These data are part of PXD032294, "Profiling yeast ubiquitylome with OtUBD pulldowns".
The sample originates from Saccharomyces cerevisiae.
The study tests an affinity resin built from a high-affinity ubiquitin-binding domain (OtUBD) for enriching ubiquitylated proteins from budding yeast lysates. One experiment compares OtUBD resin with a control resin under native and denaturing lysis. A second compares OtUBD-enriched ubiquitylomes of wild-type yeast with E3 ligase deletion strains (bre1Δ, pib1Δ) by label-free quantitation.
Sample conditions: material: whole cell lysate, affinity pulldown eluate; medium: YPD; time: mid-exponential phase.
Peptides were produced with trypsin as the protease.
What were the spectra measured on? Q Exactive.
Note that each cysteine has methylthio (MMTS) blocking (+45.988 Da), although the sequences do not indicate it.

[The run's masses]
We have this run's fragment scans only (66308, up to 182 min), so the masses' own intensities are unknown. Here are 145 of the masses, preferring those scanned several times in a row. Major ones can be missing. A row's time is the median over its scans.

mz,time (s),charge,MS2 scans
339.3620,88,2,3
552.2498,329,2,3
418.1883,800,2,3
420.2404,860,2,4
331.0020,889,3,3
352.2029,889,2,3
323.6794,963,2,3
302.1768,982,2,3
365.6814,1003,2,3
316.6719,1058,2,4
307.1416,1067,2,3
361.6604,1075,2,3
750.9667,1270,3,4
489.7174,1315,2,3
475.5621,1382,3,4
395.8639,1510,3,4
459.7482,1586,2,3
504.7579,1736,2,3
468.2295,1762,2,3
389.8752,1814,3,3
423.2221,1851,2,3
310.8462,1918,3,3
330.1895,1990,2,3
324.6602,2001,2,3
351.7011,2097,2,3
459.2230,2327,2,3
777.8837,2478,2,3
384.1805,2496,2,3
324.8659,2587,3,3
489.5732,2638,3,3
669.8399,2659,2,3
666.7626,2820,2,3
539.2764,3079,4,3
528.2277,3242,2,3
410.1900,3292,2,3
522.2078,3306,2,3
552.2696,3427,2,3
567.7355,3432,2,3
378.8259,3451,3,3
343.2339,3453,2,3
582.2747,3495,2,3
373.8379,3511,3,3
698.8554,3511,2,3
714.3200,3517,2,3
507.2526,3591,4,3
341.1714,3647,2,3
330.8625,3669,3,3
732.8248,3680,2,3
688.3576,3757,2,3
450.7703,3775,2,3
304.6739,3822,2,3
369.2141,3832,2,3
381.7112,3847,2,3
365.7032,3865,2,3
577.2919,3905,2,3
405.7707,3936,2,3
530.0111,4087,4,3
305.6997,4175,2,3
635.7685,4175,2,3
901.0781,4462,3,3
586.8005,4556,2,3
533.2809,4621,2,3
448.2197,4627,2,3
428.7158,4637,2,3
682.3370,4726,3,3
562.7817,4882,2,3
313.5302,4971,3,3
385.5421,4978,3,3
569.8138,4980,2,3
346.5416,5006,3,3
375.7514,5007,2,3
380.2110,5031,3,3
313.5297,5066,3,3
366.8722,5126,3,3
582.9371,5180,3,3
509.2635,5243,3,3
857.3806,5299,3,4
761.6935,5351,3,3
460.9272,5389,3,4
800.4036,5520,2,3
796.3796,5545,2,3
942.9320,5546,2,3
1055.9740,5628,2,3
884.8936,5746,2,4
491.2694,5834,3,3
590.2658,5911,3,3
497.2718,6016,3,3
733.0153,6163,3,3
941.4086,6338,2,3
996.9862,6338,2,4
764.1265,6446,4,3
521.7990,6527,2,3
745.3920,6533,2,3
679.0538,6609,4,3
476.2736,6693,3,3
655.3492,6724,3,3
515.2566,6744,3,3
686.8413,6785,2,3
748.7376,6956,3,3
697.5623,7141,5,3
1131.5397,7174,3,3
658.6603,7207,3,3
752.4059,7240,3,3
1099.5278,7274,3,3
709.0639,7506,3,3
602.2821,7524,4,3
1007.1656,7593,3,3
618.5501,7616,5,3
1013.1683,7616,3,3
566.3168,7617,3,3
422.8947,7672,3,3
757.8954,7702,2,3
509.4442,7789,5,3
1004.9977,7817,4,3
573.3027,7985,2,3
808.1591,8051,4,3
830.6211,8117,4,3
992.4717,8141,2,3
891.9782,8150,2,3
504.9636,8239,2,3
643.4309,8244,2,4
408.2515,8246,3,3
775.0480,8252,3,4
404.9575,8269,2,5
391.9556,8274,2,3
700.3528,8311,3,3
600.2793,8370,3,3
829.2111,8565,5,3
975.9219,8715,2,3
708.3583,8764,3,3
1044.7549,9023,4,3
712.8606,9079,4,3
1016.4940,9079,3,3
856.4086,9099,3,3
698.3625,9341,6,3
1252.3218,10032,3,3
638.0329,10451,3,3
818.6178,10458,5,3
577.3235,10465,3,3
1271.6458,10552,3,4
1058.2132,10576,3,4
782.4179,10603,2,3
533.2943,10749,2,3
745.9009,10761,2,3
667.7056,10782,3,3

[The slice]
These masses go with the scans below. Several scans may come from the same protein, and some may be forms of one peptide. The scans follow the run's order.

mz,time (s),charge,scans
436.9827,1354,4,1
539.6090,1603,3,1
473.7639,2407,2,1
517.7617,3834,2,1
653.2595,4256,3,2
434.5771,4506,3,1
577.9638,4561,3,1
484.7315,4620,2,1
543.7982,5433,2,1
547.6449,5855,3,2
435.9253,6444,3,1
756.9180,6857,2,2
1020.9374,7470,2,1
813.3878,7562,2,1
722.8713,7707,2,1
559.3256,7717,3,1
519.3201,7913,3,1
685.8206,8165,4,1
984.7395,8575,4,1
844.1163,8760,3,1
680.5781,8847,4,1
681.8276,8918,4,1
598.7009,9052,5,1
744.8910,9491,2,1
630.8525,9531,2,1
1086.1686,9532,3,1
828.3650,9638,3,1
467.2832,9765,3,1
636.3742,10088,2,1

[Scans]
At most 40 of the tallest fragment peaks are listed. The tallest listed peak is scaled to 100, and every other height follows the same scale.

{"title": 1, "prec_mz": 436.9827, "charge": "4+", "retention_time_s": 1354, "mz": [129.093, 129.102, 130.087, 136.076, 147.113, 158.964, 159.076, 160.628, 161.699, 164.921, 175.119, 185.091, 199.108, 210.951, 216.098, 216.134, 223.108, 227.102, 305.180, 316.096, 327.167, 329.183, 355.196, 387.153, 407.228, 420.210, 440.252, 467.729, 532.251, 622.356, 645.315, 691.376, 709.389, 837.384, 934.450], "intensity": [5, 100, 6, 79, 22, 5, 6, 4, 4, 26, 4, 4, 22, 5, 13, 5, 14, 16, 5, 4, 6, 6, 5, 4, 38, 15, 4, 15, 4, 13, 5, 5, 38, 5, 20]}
Marked peaks: 147.113 [y1 +K] | 305.180 [y3 +AS] | 420.210 [y4 +D] | 934.450 [y9] | 467.729 [y9^2+] | 532.251 [y10^2+ +E] | 216.134 [b2 +KS] | 129.102 [y1-H2O] | 130.087 [y1-NH3] | 645.315 [y6-H2O] | 199.108 [b2-NH3] | 327.167 [b3-NH3] | 440.252 [b4-NH3] | 329.183 [int. SQL] | 355.196 [int. KPE] | 387.153 [int. PSSD]
Leading candidate: KSQLKPEPSSDKDASK (prob. 0.90)

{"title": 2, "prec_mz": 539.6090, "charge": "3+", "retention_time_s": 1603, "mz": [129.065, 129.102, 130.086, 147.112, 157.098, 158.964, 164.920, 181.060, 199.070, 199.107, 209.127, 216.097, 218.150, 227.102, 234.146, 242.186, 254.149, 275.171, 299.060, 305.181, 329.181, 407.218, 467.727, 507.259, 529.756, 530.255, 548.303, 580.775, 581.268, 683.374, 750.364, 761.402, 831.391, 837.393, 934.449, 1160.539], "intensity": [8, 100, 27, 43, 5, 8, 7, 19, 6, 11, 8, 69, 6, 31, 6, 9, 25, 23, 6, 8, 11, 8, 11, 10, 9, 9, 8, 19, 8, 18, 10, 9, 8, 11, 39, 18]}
Relative to scan 1, the neutral mass is about 128.10 Da lighter. Shared peaks include that scan's y1, y3, y9 and y9^2+.
Marked peaks: 147.112 [y1 +K] | 234.146 [y2 +S] | 305.181 [y3 +A] | 548.303 [y5 +KD] | 750.364 [y7 +SD] | 837.393 [y8 +S] | 934.449 [y9 +P] | 467.727 [y9^2+] | 1160.539 [y11 +PE] | 580.775 [y11^2+] | 216.097 [b2 +SQ] | 329.181 [b3 +L] | 683.374 [b6 +KPE] | 129.102 [y1-H2O] | 130.086 [y1-NH3] | 199.070 [b2-NH3] | 199.107 [int. PE-CO] | 227.102 [int. PE] | 242.186 [int. LK]
Leading candidate: SQLKPEPSSDKDASK (prob. 0.99)

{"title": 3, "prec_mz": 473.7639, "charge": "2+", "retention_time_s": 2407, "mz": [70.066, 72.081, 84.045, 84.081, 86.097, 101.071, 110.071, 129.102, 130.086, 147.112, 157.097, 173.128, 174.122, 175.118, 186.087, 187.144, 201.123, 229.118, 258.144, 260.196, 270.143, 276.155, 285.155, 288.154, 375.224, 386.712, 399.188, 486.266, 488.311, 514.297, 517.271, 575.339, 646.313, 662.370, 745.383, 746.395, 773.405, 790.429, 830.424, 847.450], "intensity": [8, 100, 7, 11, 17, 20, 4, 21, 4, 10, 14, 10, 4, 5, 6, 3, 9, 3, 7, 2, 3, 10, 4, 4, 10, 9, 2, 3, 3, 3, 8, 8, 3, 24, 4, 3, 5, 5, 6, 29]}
Marked peaks: 147.112 [y1 +K] | 276.155 [y2 +E] | 375.224 [y3 +V] | 488.311 [y4 +L] | 575.339 [y5 +S] | 662.370 [y6 +S] | 790.429 [y7 +Q] | 847.450 [y8 +G] | 157.097 [b2 +VG] | 285.155 [b3 +Q] | 130.086 [y1-NH3] | 258.144 [y2-H2O] | 773.405 [y7-NH3] | 386.712 [y7-H2O^2+] | 830.424 [y8-NH3] | 129.102 [a2] | 173.128 [int. SL-CO] | 186.087 [int. GQ] | 201.123 [int. SL] | 229.118 [int. VE] | 270.143 [int. SSL-H2O] | 288.154 [int. SSL] | 72.081 [imm V] | 84.045 [imm E-H2O] | 84.081 [imm K-NH3] | 86.097 [imm L/I] | 101.071 [imm Q]
Leading candidate: VGQSSLVEK (prob. 0.99)

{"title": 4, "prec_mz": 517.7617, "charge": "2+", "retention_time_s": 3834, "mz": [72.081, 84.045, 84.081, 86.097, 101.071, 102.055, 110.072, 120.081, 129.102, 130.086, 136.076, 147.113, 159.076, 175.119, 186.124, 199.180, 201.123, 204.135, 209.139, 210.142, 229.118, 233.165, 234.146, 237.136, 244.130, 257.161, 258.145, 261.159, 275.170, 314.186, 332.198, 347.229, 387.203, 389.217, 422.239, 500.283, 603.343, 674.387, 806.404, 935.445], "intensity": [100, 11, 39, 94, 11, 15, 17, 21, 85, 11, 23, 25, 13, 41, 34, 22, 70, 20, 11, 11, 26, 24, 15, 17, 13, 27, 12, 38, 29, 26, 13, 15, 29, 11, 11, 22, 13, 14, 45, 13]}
Marked peaks: 147.113 [y1 +K] | 234.146 [y2 +S] | 347.229 [y3 +I] | 806.404 [y7] | 935.445 [y8 +E] | 229.118 [b2 +VE] | 129.102 [y1-H2O] | 130.086 [y1-NH3] | 201.123 [a2] | 387.203 [int. WIS] | 72.081 [imm V] | 84.045 [imm E-H2O] | 84.081 [imm K-NH3] | 86.097 [imm L/I] | 102.055 [imm E]
Leading candidate: VESEGWISK (prob. 0.99)

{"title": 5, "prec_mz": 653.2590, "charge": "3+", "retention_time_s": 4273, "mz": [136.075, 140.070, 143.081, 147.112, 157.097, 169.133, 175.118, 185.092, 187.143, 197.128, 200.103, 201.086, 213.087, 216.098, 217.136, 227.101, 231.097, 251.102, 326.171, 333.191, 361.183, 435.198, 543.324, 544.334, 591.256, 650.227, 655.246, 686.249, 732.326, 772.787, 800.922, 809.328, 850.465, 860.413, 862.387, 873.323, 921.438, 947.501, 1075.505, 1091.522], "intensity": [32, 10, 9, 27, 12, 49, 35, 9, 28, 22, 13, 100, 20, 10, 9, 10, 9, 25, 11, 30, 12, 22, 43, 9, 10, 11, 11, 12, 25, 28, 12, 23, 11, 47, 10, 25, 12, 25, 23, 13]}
Marked peaks: nothing assigned
Leading candidate: none found

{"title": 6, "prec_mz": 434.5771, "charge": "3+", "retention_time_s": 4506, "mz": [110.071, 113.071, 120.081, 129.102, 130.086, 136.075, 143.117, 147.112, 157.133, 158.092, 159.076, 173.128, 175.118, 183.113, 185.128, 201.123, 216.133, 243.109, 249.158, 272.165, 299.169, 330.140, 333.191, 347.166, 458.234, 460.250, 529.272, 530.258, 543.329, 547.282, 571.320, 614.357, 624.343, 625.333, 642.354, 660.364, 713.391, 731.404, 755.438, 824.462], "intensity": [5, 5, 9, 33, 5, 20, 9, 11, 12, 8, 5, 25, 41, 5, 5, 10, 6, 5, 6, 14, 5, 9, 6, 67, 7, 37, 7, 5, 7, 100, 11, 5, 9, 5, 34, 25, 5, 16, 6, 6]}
Marked peaks: 175.118 [y1 +R] | 347.166 [y3 +GD] | 460.250 [y4 +L] | 547.282 [y5 +S] | 660.364 [y6 +L] | 731.404 [y7 +A] | 216.133 [b2 +SK] | 458.234 [b5 +GQG] | 571.320 [b6 +L] | 642.354 [b7 +A] | 755.438 [b8 +L] | 158.092 [y1-NH3] | 330.140 [y3-NH3] | 529.272 [y5-H2O] | 530.258 [y5-NH3] | 713.391 [y7-H2O] | 624.343 [b7-H2O] | 625.333 [b7-NH3] | 824.462 [b9-H2O] | 614.357 [a7] | 157.133 [int. LA-CO] | 173.128 [int. LS-CO] | 183.113 [int. LS-H2O] | 185.128 [int. LA] | 201.123 [int. LS] | 243.109 [int. GQG] | 299.169 [int. QGL]
Leading candidate: SKGQGLALSLGDR (prob. 0.95)

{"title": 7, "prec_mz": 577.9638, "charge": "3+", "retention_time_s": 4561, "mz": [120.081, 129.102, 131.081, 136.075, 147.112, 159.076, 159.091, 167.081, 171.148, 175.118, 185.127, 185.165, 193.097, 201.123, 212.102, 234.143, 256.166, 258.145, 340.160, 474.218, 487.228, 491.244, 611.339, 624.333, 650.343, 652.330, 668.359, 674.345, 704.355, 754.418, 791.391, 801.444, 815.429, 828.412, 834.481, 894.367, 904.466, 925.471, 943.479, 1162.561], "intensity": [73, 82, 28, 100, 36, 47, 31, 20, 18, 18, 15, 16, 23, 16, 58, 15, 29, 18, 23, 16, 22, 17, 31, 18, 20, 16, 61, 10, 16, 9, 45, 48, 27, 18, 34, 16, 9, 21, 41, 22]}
Marked peaks: 147.112 [y1 +K] | 234.143 [y2 +S] | 491.244 [y4 +QE] | 704.355 [y6 +NV] | 791.391 [y7 +S] | 904.466 [y8 +I] | 1162.561 [y10 +EE] | 828.412 [b7] | 129.102 [y1-H2O] | 474.218 [y4-NH3]
Leading candidate: VNDLKEEISNVQESK (prob. 0.99)

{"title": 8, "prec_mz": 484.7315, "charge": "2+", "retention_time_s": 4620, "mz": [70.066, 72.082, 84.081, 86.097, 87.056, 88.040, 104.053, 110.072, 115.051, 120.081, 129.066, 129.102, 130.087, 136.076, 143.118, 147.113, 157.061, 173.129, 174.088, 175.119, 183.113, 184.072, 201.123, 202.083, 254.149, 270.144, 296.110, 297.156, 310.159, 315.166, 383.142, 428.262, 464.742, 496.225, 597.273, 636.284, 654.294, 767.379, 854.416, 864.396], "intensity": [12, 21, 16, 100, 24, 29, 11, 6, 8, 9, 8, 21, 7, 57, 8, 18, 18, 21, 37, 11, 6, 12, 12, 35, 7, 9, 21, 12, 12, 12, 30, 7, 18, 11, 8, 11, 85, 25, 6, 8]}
Marked peaks: 147.113 [y1 +K] | 296.110 [y2 +C] | 383.142 [y3 +S] | 496.225 [y4 +L] | 597.273 [y5 +T] | 654.294 [y6 +G] | 767.379 [y7 +I] | 854.416 [y8 +S] | 202.083 [b2 +NS] | 315.166 [b3 +I] | 129.102 [y1-H2O] | 130.087 [y1-NH3] | 636.284 [y6-H2O] | 184.072 [b2-H2O] | 297.156 [b3-H2O] | 87.056 [a1] | 174.088 [a2] | 173.129 [int. SI-CO] | 183.113 [int. SI-H2O] | 201.123 [int. SI] | 84.081 [imm K-NH3] | 86.097 [imm L/I]
Leading candidate: NSIGTLSCK (prob. 0.99)

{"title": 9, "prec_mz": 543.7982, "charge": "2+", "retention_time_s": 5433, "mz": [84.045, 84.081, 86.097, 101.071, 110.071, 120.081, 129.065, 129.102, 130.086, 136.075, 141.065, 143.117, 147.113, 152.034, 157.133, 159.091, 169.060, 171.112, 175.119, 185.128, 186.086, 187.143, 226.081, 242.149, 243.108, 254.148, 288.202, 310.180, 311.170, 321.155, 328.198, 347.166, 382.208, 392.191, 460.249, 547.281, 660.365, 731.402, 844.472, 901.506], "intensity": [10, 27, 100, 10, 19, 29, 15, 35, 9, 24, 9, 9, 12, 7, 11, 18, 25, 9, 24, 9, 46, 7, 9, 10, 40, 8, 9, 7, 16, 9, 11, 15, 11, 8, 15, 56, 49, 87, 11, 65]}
Against scan 6, this peptide measures about 215.13 Da lighter. Recurring here: that scan's y1, y3, y4, y5, y6 and y7. Moved by the same mass: that scan's b5 to 243.108 (b3 here).
Marked peaks: 175.119 [y1 +R] | 347.166 [y3 +GD] | 460.249 [y4 +L] | 547.281 [y5 +S] | 660.365 [y6 +L] | 731.402 [y7 +A] | 901.506 [y9 +GL] | 186.086 [b2 +GQ] | 243.108 [b3 +G] | 169.060 [b2-NH3] | 226.081 [b3-NH3] | 143.117 [int. GL-CO] | 157.133 [int. LA-CO] | 171.112 [int. GL] | 185.128 [int. LA] | 242.149 [int. GLA] | 84.045 [imm Q-NH3] | 86.097 [imm L/I] | 101.071 [imm Q]
Leading candidate: GQGLALSLGDR (prob. 0.99)

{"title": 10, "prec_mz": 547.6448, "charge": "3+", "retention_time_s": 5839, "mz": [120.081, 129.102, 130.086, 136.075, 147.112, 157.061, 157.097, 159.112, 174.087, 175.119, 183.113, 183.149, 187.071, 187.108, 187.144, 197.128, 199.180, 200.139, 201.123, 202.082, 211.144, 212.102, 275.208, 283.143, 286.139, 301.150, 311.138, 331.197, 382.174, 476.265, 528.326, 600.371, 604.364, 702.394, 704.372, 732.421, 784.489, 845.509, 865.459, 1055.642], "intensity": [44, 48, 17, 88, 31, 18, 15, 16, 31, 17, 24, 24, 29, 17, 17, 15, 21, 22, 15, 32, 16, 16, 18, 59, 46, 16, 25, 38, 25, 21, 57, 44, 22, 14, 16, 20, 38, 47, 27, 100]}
Marked peaks: 147.112 [y1 +K] | 275.208 [y2 +K] | 604.364 [y5 +SEI] | 732.421 [y6 +Q] | 845.509 [y7 +L] | 1055.642 [y9 +PI] | 528.326 [y9^2+] | 202.082 [b2 +NS] | 301.150 [b3 +V] | 129.102 [y1-H2O] | 130.086 [y1-NH3] | 283.143 [b3-H2O] | 174.087 [a2] | 286.139 [int. VGE]
Leading candidate: NSVGEVPILQSEIKK (prob. 0.99)

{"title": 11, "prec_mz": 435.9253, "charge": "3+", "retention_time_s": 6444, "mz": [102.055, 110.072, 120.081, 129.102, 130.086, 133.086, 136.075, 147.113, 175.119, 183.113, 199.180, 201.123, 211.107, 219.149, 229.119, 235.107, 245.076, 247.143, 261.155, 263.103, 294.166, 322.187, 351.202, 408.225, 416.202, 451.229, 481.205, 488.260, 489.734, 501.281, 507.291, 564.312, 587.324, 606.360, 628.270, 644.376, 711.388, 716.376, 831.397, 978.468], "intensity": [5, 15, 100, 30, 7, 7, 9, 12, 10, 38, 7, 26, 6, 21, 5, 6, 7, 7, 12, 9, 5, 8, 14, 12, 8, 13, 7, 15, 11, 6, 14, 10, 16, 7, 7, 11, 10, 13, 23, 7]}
Marked peaks: 147.113 [y1 +K] | 261.155 [y2 +N] | 408.225 [y3 +F] | 507.291 [y4 +V] | 606.360 [y5 +V] | 587.324 [b5] | 294.166 [b5^2+] | 129.102 [y1-H2O] | 130.086 [y1-NH3] | 120.081 [imm F]
Leading candidate: TKLPM(ox)IVVFNK (prob. 0.99)
Likely co-fragmented peptide: EVVFDEVHFGK/3 at m/z 435.89, with 229.119 [b2] | 351.202 [y3] | 488.260 [y4] | 716.376 [y6] | 831.397 [y7] | 978.468 [y8]

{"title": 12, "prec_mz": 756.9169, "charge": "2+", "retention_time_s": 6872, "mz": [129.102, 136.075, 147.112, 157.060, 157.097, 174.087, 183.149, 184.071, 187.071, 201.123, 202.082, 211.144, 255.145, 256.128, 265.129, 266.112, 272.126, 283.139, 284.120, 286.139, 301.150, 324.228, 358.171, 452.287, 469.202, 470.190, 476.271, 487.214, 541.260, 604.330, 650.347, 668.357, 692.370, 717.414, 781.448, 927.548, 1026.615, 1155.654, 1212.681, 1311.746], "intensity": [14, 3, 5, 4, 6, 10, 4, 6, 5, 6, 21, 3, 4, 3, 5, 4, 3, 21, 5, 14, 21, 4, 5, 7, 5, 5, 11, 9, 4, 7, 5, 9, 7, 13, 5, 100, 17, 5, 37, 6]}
Relative to scan 10, the neutral mass is about 128.09 Da lighter. Shared peaks include scan 10's b2, b3 and y1. Shifted by that mass: scan 10's y5 to 476.271 (y4 here), y6 to 604.330 (y5 here), y7 to 717.414 (y6 here), y9 to 927.548 (y8 here).
Marked peaks: 147.112 [y1 +K] | 476.271 [y4 +SEI] | 604.330 [y5 +Q] | 717.414 [y6 +L] | 927.548 [y8 +PI] | 1026.615 [y9 +V] | 1155.654 [y10 +E] | 1212.681 [y11 +G] | 1311.746 [y12 +V] | 202.082 [b2 +NS] | 301.150 [b3 +V] | 358.171 [b4 +G] | 487.214 [b5 +E] | 129.102 [y1-H2O] | 184.071 [b2-H2O] | 283.139 [b3-H2O] | 469.202 [b5-H2O] | 470.190 [b5-NH3] | 174.087 [a2] | 157.097 [int. VG] | 183.149 [int. PI-CO] | 187.071 [int. GE] | 211.144 [int. PI] | 286.139 [int. VGE] | 324.228 [int. PIL] | 452.287 [int. PILQ] | 668.357 [int. PILQSE]
Leading candidate: NSVGEVPILQSEIK (prob. 0.99)

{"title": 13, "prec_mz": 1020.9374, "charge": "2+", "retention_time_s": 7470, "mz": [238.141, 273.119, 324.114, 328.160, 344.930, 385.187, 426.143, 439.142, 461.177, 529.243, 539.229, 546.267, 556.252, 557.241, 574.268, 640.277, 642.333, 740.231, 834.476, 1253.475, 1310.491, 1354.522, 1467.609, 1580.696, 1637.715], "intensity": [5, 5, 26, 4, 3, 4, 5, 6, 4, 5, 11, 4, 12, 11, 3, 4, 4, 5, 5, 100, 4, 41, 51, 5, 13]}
Marked peaks: 324.114 [y2 +CR] | 439.142 [y3 +D] | 740.231 [y6 +GED] | 1253.475 [y11] | 1354.522 [y12 +T] | 1467.609 [y13 +L] | 1580.696 [y14 +I] | 1637.715 [y15 +G] | 273.119 [b3 +GTN] | 461.177 [b5 +MG] | 574.268 [b6 +I] | 556.252 [b6-H2O] | 557.241 [b6-NH3] | 546.267 [a6]
Leading candidate: GTNMGILTPSESLGEDDCR (prob. 0.99)

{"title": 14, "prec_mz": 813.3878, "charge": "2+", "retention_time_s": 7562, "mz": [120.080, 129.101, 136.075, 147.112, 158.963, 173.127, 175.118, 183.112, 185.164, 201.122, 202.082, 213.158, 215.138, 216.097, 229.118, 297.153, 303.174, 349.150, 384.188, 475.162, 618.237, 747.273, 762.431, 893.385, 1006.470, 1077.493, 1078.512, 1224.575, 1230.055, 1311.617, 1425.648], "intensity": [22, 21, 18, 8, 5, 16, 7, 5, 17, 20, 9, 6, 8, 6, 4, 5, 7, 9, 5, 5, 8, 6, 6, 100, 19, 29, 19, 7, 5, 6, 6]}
Marked peaks: 147.112 [y1 +K] | 893.385 [y7] | 1006.470 [y8 +L] | 1224.575 [y10 +FA] | 1425.648 [y12 +NS] | 201.122 [b2 +VT] | 129.101 [y1-H2O] | 183.112 [b2-H2O] | 297.153 [b3-H2O] | 384.188 [b4-H2O] | 173.127 [a2] | 202.082 [int. NS] | 216.097 [int. TN] | 349.150 [int. NSF] | 618.237 [int. PFEED] | 120.080 [imm F]
Leading candidate: VTNSFALPFEEDEK (prob. 0.99)

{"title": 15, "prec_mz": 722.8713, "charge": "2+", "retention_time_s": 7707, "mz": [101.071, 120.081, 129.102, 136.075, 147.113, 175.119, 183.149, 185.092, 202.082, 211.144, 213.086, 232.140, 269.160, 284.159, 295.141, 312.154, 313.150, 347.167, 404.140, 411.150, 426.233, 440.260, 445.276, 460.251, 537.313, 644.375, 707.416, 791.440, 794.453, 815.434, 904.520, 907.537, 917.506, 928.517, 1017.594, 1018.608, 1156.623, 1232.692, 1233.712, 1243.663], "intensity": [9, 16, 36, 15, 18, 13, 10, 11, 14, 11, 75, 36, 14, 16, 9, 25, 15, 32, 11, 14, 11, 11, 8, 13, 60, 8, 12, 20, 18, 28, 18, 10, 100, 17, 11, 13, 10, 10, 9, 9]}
Marked peaks: 147.113 [y1 +K] | 445.276 [y4 +NAL] | 917.506 [y8] | 129.102 [y1-H2O] | 411.150 [b4-H2O] | 120.081 [imm F]
Leading candidate: ESPDVPLFDNALK (prob. 0.90)

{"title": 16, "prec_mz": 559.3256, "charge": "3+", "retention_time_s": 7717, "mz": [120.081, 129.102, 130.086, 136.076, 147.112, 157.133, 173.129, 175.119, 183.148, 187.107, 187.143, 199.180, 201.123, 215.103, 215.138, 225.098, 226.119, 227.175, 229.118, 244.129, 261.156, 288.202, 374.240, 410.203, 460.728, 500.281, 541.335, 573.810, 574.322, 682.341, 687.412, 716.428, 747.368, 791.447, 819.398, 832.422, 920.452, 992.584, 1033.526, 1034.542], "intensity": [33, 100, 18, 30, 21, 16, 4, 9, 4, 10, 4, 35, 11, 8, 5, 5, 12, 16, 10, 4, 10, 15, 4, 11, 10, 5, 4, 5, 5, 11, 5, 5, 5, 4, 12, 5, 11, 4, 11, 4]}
Marked peaks: 147.112 [y1 +K] | 261.156 [y2 +N] | 374.240 [y3 +I] | 716.428 [y6 +DKV] | 992.584 [y8 +YL] | 129.102 [y1-H2O] | 130.086 [y1-NH3] | 244.129 [y2-NH3] | 136.076 [imm Y]
Leading candidate: LKDVVEYLDKVINK (prob. 0.90)

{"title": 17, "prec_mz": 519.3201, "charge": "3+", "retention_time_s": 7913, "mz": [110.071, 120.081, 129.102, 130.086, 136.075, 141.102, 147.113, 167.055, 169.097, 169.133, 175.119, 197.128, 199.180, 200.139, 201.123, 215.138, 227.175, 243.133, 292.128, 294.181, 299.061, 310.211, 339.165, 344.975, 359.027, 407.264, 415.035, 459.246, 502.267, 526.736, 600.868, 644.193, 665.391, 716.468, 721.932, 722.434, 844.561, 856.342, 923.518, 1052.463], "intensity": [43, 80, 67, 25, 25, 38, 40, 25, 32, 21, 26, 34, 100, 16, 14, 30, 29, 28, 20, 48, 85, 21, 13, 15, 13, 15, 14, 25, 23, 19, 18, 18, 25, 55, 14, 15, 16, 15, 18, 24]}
Marked peaks: 147.113 [y1 +K] | 294.181 [y2 +F] | 407.264 [y3 +I] | 310.211 [y5^2+ +VI] | 716.468 [y6 +P] | 844.561 [y7 +K] | 600.868 [y10^2+ +LNE] | 665.391 [y11^2+ +E] | 721.932 [y12^2+ +L] | 227.175 [b2 +LL] | 129.102 [y1-H2O] | 130.086 [y1-NH3] | 199.180 [a2] | 169.133 [int. PV-CO] | 197.128 [int. PV] | 215.138 [int. LE-CO] | 243.133 [int. LE] | 120.081 [imm F] | 722.434 [y12^2+ iso1]
Leading candidate: LLELNEKPVIIFK (prob. 0.99)

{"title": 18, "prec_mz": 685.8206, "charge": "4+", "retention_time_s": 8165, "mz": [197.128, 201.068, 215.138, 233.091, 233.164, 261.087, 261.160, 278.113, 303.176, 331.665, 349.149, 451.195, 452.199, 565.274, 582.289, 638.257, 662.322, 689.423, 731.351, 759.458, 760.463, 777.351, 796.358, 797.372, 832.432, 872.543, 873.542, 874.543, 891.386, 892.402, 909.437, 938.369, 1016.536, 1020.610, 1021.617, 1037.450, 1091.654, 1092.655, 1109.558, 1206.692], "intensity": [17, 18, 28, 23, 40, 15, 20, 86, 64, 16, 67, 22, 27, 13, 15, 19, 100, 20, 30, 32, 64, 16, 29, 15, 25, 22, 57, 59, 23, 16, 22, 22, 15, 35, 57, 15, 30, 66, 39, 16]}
Marked peaks: 582.289 [y5] | 832.432 [y7 +HL] | 1016.536 [y9 +AL] | 731.351 [y14^2+] | 938.369 [b7] | 1037.450 [b8 +V]
Leading candidate: YTHQFNM(ox)VIEPACGAALHLGYNTK (prob. 0.90)

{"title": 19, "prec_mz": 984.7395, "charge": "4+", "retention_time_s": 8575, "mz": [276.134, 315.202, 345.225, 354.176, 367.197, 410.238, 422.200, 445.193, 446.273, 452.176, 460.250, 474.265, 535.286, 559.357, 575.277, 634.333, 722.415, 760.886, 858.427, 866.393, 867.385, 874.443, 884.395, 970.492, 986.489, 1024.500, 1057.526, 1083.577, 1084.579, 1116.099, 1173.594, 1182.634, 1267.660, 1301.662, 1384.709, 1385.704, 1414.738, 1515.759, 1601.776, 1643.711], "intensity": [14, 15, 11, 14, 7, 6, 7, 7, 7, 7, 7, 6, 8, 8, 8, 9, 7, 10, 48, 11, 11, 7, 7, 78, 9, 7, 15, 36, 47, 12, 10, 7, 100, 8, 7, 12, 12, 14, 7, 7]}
Marked peaks: 315.202 [y3 +PAK] | 874.443 [y8] | 1173.594 [y11 +GEL] | 1301.662 [y12 +Q] | 1116.099 [y21^2+] | 276.134 [b2 +FQ] | 970.492 [y9-NH3] | 760.886 [y14-NH3^2+] | 354.176 [int. QPQ]
Leading candidate: FQPQQYQEQYDLHPISVPSLHVQGELDTITEPAK (prob. 0.60)

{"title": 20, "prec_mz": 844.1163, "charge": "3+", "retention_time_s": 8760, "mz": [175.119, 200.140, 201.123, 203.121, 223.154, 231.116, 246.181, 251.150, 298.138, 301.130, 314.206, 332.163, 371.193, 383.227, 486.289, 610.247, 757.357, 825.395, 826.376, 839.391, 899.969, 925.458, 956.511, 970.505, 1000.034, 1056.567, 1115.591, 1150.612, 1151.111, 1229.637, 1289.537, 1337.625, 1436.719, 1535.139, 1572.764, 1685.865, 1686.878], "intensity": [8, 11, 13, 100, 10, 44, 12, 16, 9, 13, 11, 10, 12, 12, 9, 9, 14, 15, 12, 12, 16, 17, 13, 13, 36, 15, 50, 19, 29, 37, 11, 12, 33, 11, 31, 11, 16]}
Marked peaks: 246.181 [y2 +VK] | 1115.591 [y9] | 1229.637 [y10 +N] | 1572.764 [y13 +DEV] | 1685.865 [y14 +L] | 899.969 [y15^2+ +L] | 956.511 [y16^2+ +I] | 1000.034 [y17^2+ +S] | 1056.567 [y18^2+ +I] | 1150.612 [y20^2+ +TS] | 231.116 [b2 +VM] | 332.163 [b3 +T] | 203.121 [a2] | 201.123 [int. SI] | 314.206 [int. ISI] | 1151.111 [y20^2+ iso1] | 1686.878 [y14 iso1]
Leading candidate: VMTSISILLDEVNPEEKKEEVK (prob. 0.99)

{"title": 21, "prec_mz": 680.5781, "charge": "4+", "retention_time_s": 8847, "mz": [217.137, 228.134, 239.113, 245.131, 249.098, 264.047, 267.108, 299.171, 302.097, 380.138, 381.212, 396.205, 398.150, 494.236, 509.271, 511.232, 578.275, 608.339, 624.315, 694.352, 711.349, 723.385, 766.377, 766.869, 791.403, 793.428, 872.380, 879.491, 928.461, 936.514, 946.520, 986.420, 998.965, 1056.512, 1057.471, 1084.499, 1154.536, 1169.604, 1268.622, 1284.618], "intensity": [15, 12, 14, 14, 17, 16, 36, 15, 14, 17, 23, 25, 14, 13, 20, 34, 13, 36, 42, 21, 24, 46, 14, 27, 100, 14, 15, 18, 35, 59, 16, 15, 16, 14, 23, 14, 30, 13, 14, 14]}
Marked peaks: 694.352 [y5] | 791.403 [y6 +P] | 396.205 [y6^2+] | 928.461 [y7 +H] | 1056.512 [y8 +Q] | 1169.604 [y9 +L] | 711.349 [y11^2+ +HD] | 998.965 [y16^2+] | 267.108 [b2 +HE] | 398.150 [b3 +M] | 511.232 [b4 +I] | 624.315 [b5 +L] | 723.385 [b6 +V] | 872.380 [b7 +C] | 986.420 [b8 +N] | 766.377 [y12-H2O^2+] | 766.869 [y12-NH3^2+] | 249.098 [b2-H2O] | 380.138 [b3-H2O] | 239.113 [a2] | 217.137 [int. MI-CO] | 245.131 [int. MI] | 264.047 [int. CN] | 299.171 [int. NAI] | 494.236 [int. IQHD]
Leading candidate: HEMILVCNAIQHDLQHPNEYIR (prob. 0.99)

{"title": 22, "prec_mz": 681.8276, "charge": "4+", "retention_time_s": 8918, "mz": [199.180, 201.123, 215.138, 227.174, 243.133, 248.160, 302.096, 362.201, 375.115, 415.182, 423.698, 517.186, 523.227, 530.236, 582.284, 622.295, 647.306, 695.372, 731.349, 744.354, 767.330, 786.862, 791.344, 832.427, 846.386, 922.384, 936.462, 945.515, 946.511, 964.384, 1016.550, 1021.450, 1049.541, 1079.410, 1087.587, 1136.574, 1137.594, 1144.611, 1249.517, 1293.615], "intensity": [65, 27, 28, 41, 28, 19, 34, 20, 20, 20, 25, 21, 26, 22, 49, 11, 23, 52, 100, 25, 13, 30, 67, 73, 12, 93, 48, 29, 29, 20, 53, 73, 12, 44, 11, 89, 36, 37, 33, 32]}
Compared with scan 18, this peptide measures about 15.97 Da lighter. Shared peaks include scan 18's y5, y7, y9 and y14^2+. Shifted by that mass: scan 18's b7 to 922.384.
Marked peaks: 248.160 [y2 +TK] | 362.201 [y3 +N] | 582.284 [y5 +GY] | 695.372 [y6 +L] | 832.427 [y7 +H] | 945.515 [y8 +L] | 1016.550 [y9 +A] | 1087.587 [y10 +A] | 1144.611 [y11 +G] | 1293.615 [y12 +C] | 647.306 [y12^2+] | 731.349 [y14^2+ +PA] | 530.236 [b4] | 791.344 [b6 +FN] | 922.384 [b7 +M] | 1021.450 [b8 +V] | 786.862 [y15-H2O^2+] | 215.138 [int. IE-CO] | 243.133 [int. IE] | 375.115 [int. PACG] | 517.186 [int. PACGAA] | 946.511 [y8 iso1]
Leading candidate: YTHQFNMVIEPACGAALHLGYNTK (prob. 0.90)

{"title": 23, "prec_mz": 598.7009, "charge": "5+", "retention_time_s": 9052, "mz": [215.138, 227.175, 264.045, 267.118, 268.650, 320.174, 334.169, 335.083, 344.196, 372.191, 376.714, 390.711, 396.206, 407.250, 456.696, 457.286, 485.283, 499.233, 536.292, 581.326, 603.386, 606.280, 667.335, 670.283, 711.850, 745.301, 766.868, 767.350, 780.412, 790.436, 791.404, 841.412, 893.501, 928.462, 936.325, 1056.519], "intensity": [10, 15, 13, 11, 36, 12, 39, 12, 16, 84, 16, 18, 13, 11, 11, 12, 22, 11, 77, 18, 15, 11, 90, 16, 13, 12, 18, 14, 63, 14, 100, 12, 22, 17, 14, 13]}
Marked peaks: 791.404 [y6] | 396.206 [y6^2+] | 928.462 [y7 +H] | 1056.519 [y8 +Q] | 407.250 [b3 +LRH] | 536.292 [b4 +E] | 268.650 [b4^2+] | 667.335 [b5 +M] | 334.169 [b5^2+] | 780.412 [b6 +I] | 390.711 [b6^2+] | 893.501 [b7 +L] | 766.868 [y12-NH3^2+] | 711.850 [b12-NH3^2+] | 227.175 [int. IL] | 264.045 [int. CN] | 335.083 [int. CNA] | 457.286 [int. MILV]
Leading candidate: LRHEMILVCNAIQHDLQHPNEYIR as its M+1 isotope (prob. 0.85)

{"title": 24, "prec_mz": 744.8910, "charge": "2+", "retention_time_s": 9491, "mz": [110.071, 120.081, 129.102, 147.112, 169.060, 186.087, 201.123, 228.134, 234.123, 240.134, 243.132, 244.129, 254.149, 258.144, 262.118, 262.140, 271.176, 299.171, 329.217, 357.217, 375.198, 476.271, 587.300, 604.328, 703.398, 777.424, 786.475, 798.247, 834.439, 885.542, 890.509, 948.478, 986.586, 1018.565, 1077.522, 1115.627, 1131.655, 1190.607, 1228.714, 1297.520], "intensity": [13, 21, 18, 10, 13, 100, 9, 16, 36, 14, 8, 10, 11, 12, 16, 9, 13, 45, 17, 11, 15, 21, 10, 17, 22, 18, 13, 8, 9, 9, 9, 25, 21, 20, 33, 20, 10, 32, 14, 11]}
Marked peaks: 147.112 [y1 +K] | 262.140 [y2 +D] | 476.271 [y4 +TL] | 604.328 [y5 +Q] | 703.398 [y6 +V] | 834.439 [y7 +M] | 948.478 [y8 +N] | 1077.522 [y9 +E] | 1190.607 [y10 +L] | 186.087 [b2 +AN] | 299.171 [b3 +I] | 129.102 [y1-H2O] | 244.129 [y2-H2O] | 357.217 [y3-H2O] | 587.300 [y5-NH3] | 169.060 [b2-NH3] | 271.176 [a3] | 228.134 [int. NI] | 243.132 [int. LE]
Leading candidate: ANILENMVQTLDK (prob. 0.99)

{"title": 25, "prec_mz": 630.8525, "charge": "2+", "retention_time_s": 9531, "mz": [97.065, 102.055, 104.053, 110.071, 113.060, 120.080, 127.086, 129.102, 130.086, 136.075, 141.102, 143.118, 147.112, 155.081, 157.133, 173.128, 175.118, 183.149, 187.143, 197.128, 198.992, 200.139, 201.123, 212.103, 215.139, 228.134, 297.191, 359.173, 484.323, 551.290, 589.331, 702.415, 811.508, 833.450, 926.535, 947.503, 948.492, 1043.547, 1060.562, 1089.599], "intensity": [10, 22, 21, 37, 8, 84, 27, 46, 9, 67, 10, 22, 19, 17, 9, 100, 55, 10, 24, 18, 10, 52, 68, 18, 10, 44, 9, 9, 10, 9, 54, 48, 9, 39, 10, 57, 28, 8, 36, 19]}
Marked peaks: 175.118 [y1 +R] | 589.331 [y5] | 702.415 [y6 +L] | 833.450 [y7 +M] | 947.503 [y8 +N] | 1060.562 [y9 +L] | 201.123 [b2 +SI] | 1043.547 [y9-NH3] | 173.128 [a2] | 200.139 [int. LN-CO] | 228.134 [int. LN] | 359.173 [int. LNM] | 104.053 [imm M]
Leading candidate: SILNMLSVIDR (prob. 0.99)

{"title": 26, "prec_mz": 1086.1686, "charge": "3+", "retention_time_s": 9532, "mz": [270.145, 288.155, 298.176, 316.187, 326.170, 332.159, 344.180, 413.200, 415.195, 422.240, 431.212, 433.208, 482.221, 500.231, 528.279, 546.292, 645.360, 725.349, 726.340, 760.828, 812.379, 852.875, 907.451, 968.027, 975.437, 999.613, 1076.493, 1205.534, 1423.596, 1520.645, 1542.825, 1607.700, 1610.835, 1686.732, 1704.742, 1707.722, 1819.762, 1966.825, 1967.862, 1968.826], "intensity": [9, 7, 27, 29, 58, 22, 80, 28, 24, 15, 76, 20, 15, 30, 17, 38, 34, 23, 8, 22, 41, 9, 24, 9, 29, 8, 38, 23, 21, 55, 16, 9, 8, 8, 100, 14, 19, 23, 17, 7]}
Marked peaks: 422.240 [y3 +FQK] | 725.349 [y6 +STD] | 812.379 [y7 +S] | 975.437 [y8 +Y] | 1076.493 [y9 +T] | 1205.534 [y10 +E] | 1423.596 [y12 +SM] | 1520.645 [y13 +P] | 760.828 [y13^2+] | 1607.700 [y14 +S] | 1704.742 [y15 +P] | 852.875 [y15^2+] | 1819.762 [y16 +D] | 1966.825 [y17 +F] | 344.180 [b3 +(ac)-TSL] | 431.212 [b4 +S] | 1686.732 [y15-H2O] | 326.170 [b3-H2O] | 413.200 [b4-H2O] | 500.231 [b5-H2O] | 726.340 [b7-NH3] | 316.187 [a3] | 270.145 [int. SLS-H2O] | 288.155 [int. SLS] | 332.159 [int. PAY] | 433.208 [int. PAYT] | 546.292 [int. PAYTL] | 645.360 [int. PAYTLV]
Leading candidate: (ac)-TSLSSQPAYTLVFDPSPSMETYSSTDFQK (prob. 0.99)

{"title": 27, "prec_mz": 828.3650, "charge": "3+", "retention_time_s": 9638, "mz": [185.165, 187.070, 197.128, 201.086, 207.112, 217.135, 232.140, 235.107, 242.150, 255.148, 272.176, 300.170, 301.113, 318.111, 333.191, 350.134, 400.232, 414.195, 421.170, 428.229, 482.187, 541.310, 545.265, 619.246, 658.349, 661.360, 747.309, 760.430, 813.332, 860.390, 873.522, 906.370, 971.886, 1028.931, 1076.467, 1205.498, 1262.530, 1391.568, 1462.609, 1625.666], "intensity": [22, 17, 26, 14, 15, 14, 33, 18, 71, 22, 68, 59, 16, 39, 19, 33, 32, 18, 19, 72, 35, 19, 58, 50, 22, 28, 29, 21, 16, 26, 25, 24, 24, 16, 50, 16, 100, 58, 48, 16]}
Marked peaks: 333.191 [y2 +WK] | 482.187 [y3 +C] | 619.246 [y4 +H] | 747.309 [y5 +Q] | 860.390 [y6 +I] | 1076.467 [y8 +SE] | 1205.498 [y9 +E] | 1262.530 [y10 +G] | 1391.568 [y11 +E] | 1462.609 [y12 +A] | 1625.666 [y13 +Y] | 813.332 [y13^2+] | 906.370 [y15^2+ +GE] | 971.886 [y16^2+ +M] | 242.150 [b3 +GAL] | 428.229 [b4 +W] | 541.310 [b5 +I] | 400.232 [a4] | 187.070 [int. GE] | 201.086 [int. AE] | 207.112 [int. YA-CO] | 235.107 [int. YA] | 272.176 [int. LW-CO] | 300.170 [int. LW] | 318.111 [int. MGE] | 350.134 [int. GEY] | 421.170 [int. GEYA]
Leading candidate: GALWIMGEYAEGESEIQHCWK (prob. 0.99)

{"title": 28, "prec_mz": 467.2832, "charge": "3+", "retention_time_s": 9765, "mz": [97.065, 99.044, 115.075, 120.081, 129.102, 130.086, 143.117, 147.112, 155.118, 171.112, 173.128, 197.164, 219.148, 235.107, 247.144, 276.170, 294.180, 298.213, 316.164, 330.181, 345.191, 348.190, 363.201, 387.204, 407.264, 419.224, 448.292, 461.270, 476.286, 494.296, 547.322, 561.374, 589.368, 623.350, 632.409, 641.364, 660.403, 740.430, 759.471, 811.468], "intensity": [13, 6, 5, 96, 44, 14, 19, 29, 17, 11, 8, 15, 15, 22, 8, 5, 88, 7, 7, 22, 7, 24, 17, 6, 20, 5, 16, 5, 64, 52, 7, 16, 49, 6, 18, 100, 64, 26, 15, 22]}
Marked peaks: 147.112 [y1 +K] | 294.180 [y2 +F] | 407.264 [y3 +I] | 494.296 [y4 +S] | 641.364 [y5 +F] | 740.430 [y6 +V] | 811.468 [y7 +A] | 363.201 [b3 +KYA] | 476.286 [b4 +I] | 589.368 [b5 +L] | 660.403 [b6 +A] | 759.471 [b7 +V] | 129.102 [y1-H2O] | 130.086 [y1-NH3] | 276.170 [y2-H2O] | 623.350 [y5-H2O] | 345.191 [b3-H2O] | 448.292 [a4] | 561.374 [a5] | 632.409 [a6] | 143.117 [int. AV-CO] | 171.112 [int. AV] | 219.148 [int. VF-CO] | 235.107 [int. YA] | 247.144 [int. VF] | 298.213 [int. AIL] | 348.190 [int. YAI] | 120.081 [imm F]
Leading candidate: KYAILAVFSIFK (prob. 0.99)

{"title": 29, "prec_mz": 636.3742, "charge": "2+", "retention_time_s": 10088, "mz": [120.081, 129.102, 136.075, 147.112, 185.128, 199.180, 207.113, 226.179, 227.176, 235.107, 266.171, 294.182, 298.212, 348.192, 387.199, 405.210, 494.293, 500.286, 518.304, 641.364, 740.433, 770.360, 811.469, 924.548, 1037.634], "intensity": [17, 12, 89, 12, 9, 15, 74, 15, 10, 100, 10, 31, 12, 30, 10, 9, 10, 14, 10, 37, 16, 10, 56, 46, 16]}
Compared with scan 28, this peptide measures about 128.09 Da lighter. The peaks in common include scan 28's y1, y2, y4, y5, y6 and y7. Shifted by that mass: scan 28's b3 to 235.107 (b2 here), b4 to 348.192 (b3 here).
Marked peaks: 147.112 [y1 +K] | 294.182 [y2 +F] | 494.293 [y4 +SI] | 641.364 [y5 +F] | 740.433 [y6 +V] | 811.469 [y7 +A] | 924.548 [y8 +L] | 1037.634 [y9 +I] | 235.107 [b2 +YA] | 348.192 [b3 +I] | 129.102 [y1-H2O] | 207.113 [a2] | 185.128 [int. AI] | 199.180 [int. IL-CO] | 227.176 [int. IL] | 298.212 [int. AIL] | 405.210 [int. AVFS] | 120.081 [imm F] | 136.075 [imm Y]
Leading candidate: YAILAVFSIFK (prob. 0.99)

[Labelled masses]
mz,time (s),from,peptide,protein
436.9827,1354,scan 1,KSQLKPEPSSDKDASK,UBX3
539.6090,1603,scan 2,SQLKPEPSSDKDASK,UBX3
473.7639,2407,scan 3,VGQSSLVEK,SEC26
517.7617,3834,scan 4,VESEGWISK,CNS1
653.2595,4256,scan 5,unknown,-
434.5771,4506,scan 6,SKGQGLALSLGDR,SEC26
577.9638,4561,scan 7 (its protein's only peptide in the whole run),VNDLKEEISNVQESK,KRE28 (rests on one peptide)
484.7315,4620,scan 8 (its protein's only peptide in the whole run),NSIGTLSCK,ELF1 (rests on one peptide)
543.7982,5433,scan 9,GQGLALSLGDR,SEC26
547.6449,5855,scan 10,NSVGEVPILQSEIKK,SEC26
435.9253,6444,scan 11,TKLPM(ox)IVVFNK,NPA3
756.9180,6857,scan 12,NSVGEVPILQSEIK,SEC26
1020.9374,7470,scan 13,GTNMGILTPSESLGEDDCR,SEC26
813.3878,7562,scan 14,VTNSFALPFEEDEK,RPN8
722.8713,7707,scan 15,ESPDVPLFDNALK,CNS1
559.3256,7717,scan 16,LKDVVEYLDKVINK,RPN8
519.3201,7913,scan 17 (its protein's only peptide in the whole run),LLELNEKPVIIFK,STE50 (rests on one peptide)
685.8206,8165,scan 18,YTHQFNM(ox)VIEPACGAALHLGYNTK,CHA1
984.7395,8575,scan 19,FQPQQYQEQYDLHPISVPSLHVQGELDTITEPAK (uncertain),"FSH2, if the peptide is right"
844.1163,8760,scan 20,VMTSISILLDEVNPEEKKEEVK,SEC26
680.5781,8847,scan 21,HEMILVCNAIQHDLQHPNEYIR,SEC26
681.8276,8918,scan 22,YTHQFNMVIEPACGAALHLGYNTK,CHA1
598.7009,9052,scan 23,LRHEMILVCNAIQHDLQHPNEYIR as its M+1 isotope,SEC26
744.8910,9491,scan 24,ANILENMVQTLDK,SEC26
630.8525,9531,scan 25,SILNMLSVIDR,CNS1
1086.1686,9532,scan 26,(ac)-TSLSSQPAYTLVFDPSPSMETYSSTDFQK,SEC26
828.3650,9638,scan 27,GALWIMGEYAEGESEIQHCWK,SEC26
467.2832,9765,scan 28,KYAILAVFSIFK,SEC26
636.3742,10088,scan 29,YAILAVFSIFK,SEC26

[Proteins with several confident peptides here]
- Scans 1 and 2: 2 peptides of UBX domain-containing protein 3 (UBX3, Q12229). These scans cover residues 347-362 of its 455 residues.
- Scans 3, 6, 9, 10, 12, 13, 20, 21, 23, 24, 26, 27, 28 and 29: 14 peptides of Coatomer subunit beta (SEC26, P41810). These scans cover residues 2-30, 96-119, 155-166, 437-449, 458-478, 482-496, 605-613, 623-644, 888-906 and 945-957 of its 973 residues.
- Scans 4, 15 and 25: 3 peptides of Hsp70/Hsp90 co-chaperone CNS1 (CNS1, P33313). These scans cover residues 191-201, 346-358 and 365-373 of its 385 residues.
- Scans 14 and 16: 2 peptides of 26S proteasome regulatory subunit RPN8 (RPN8, Q08723). These scans cover residues 48-61 and 204-217 of its 338 residues.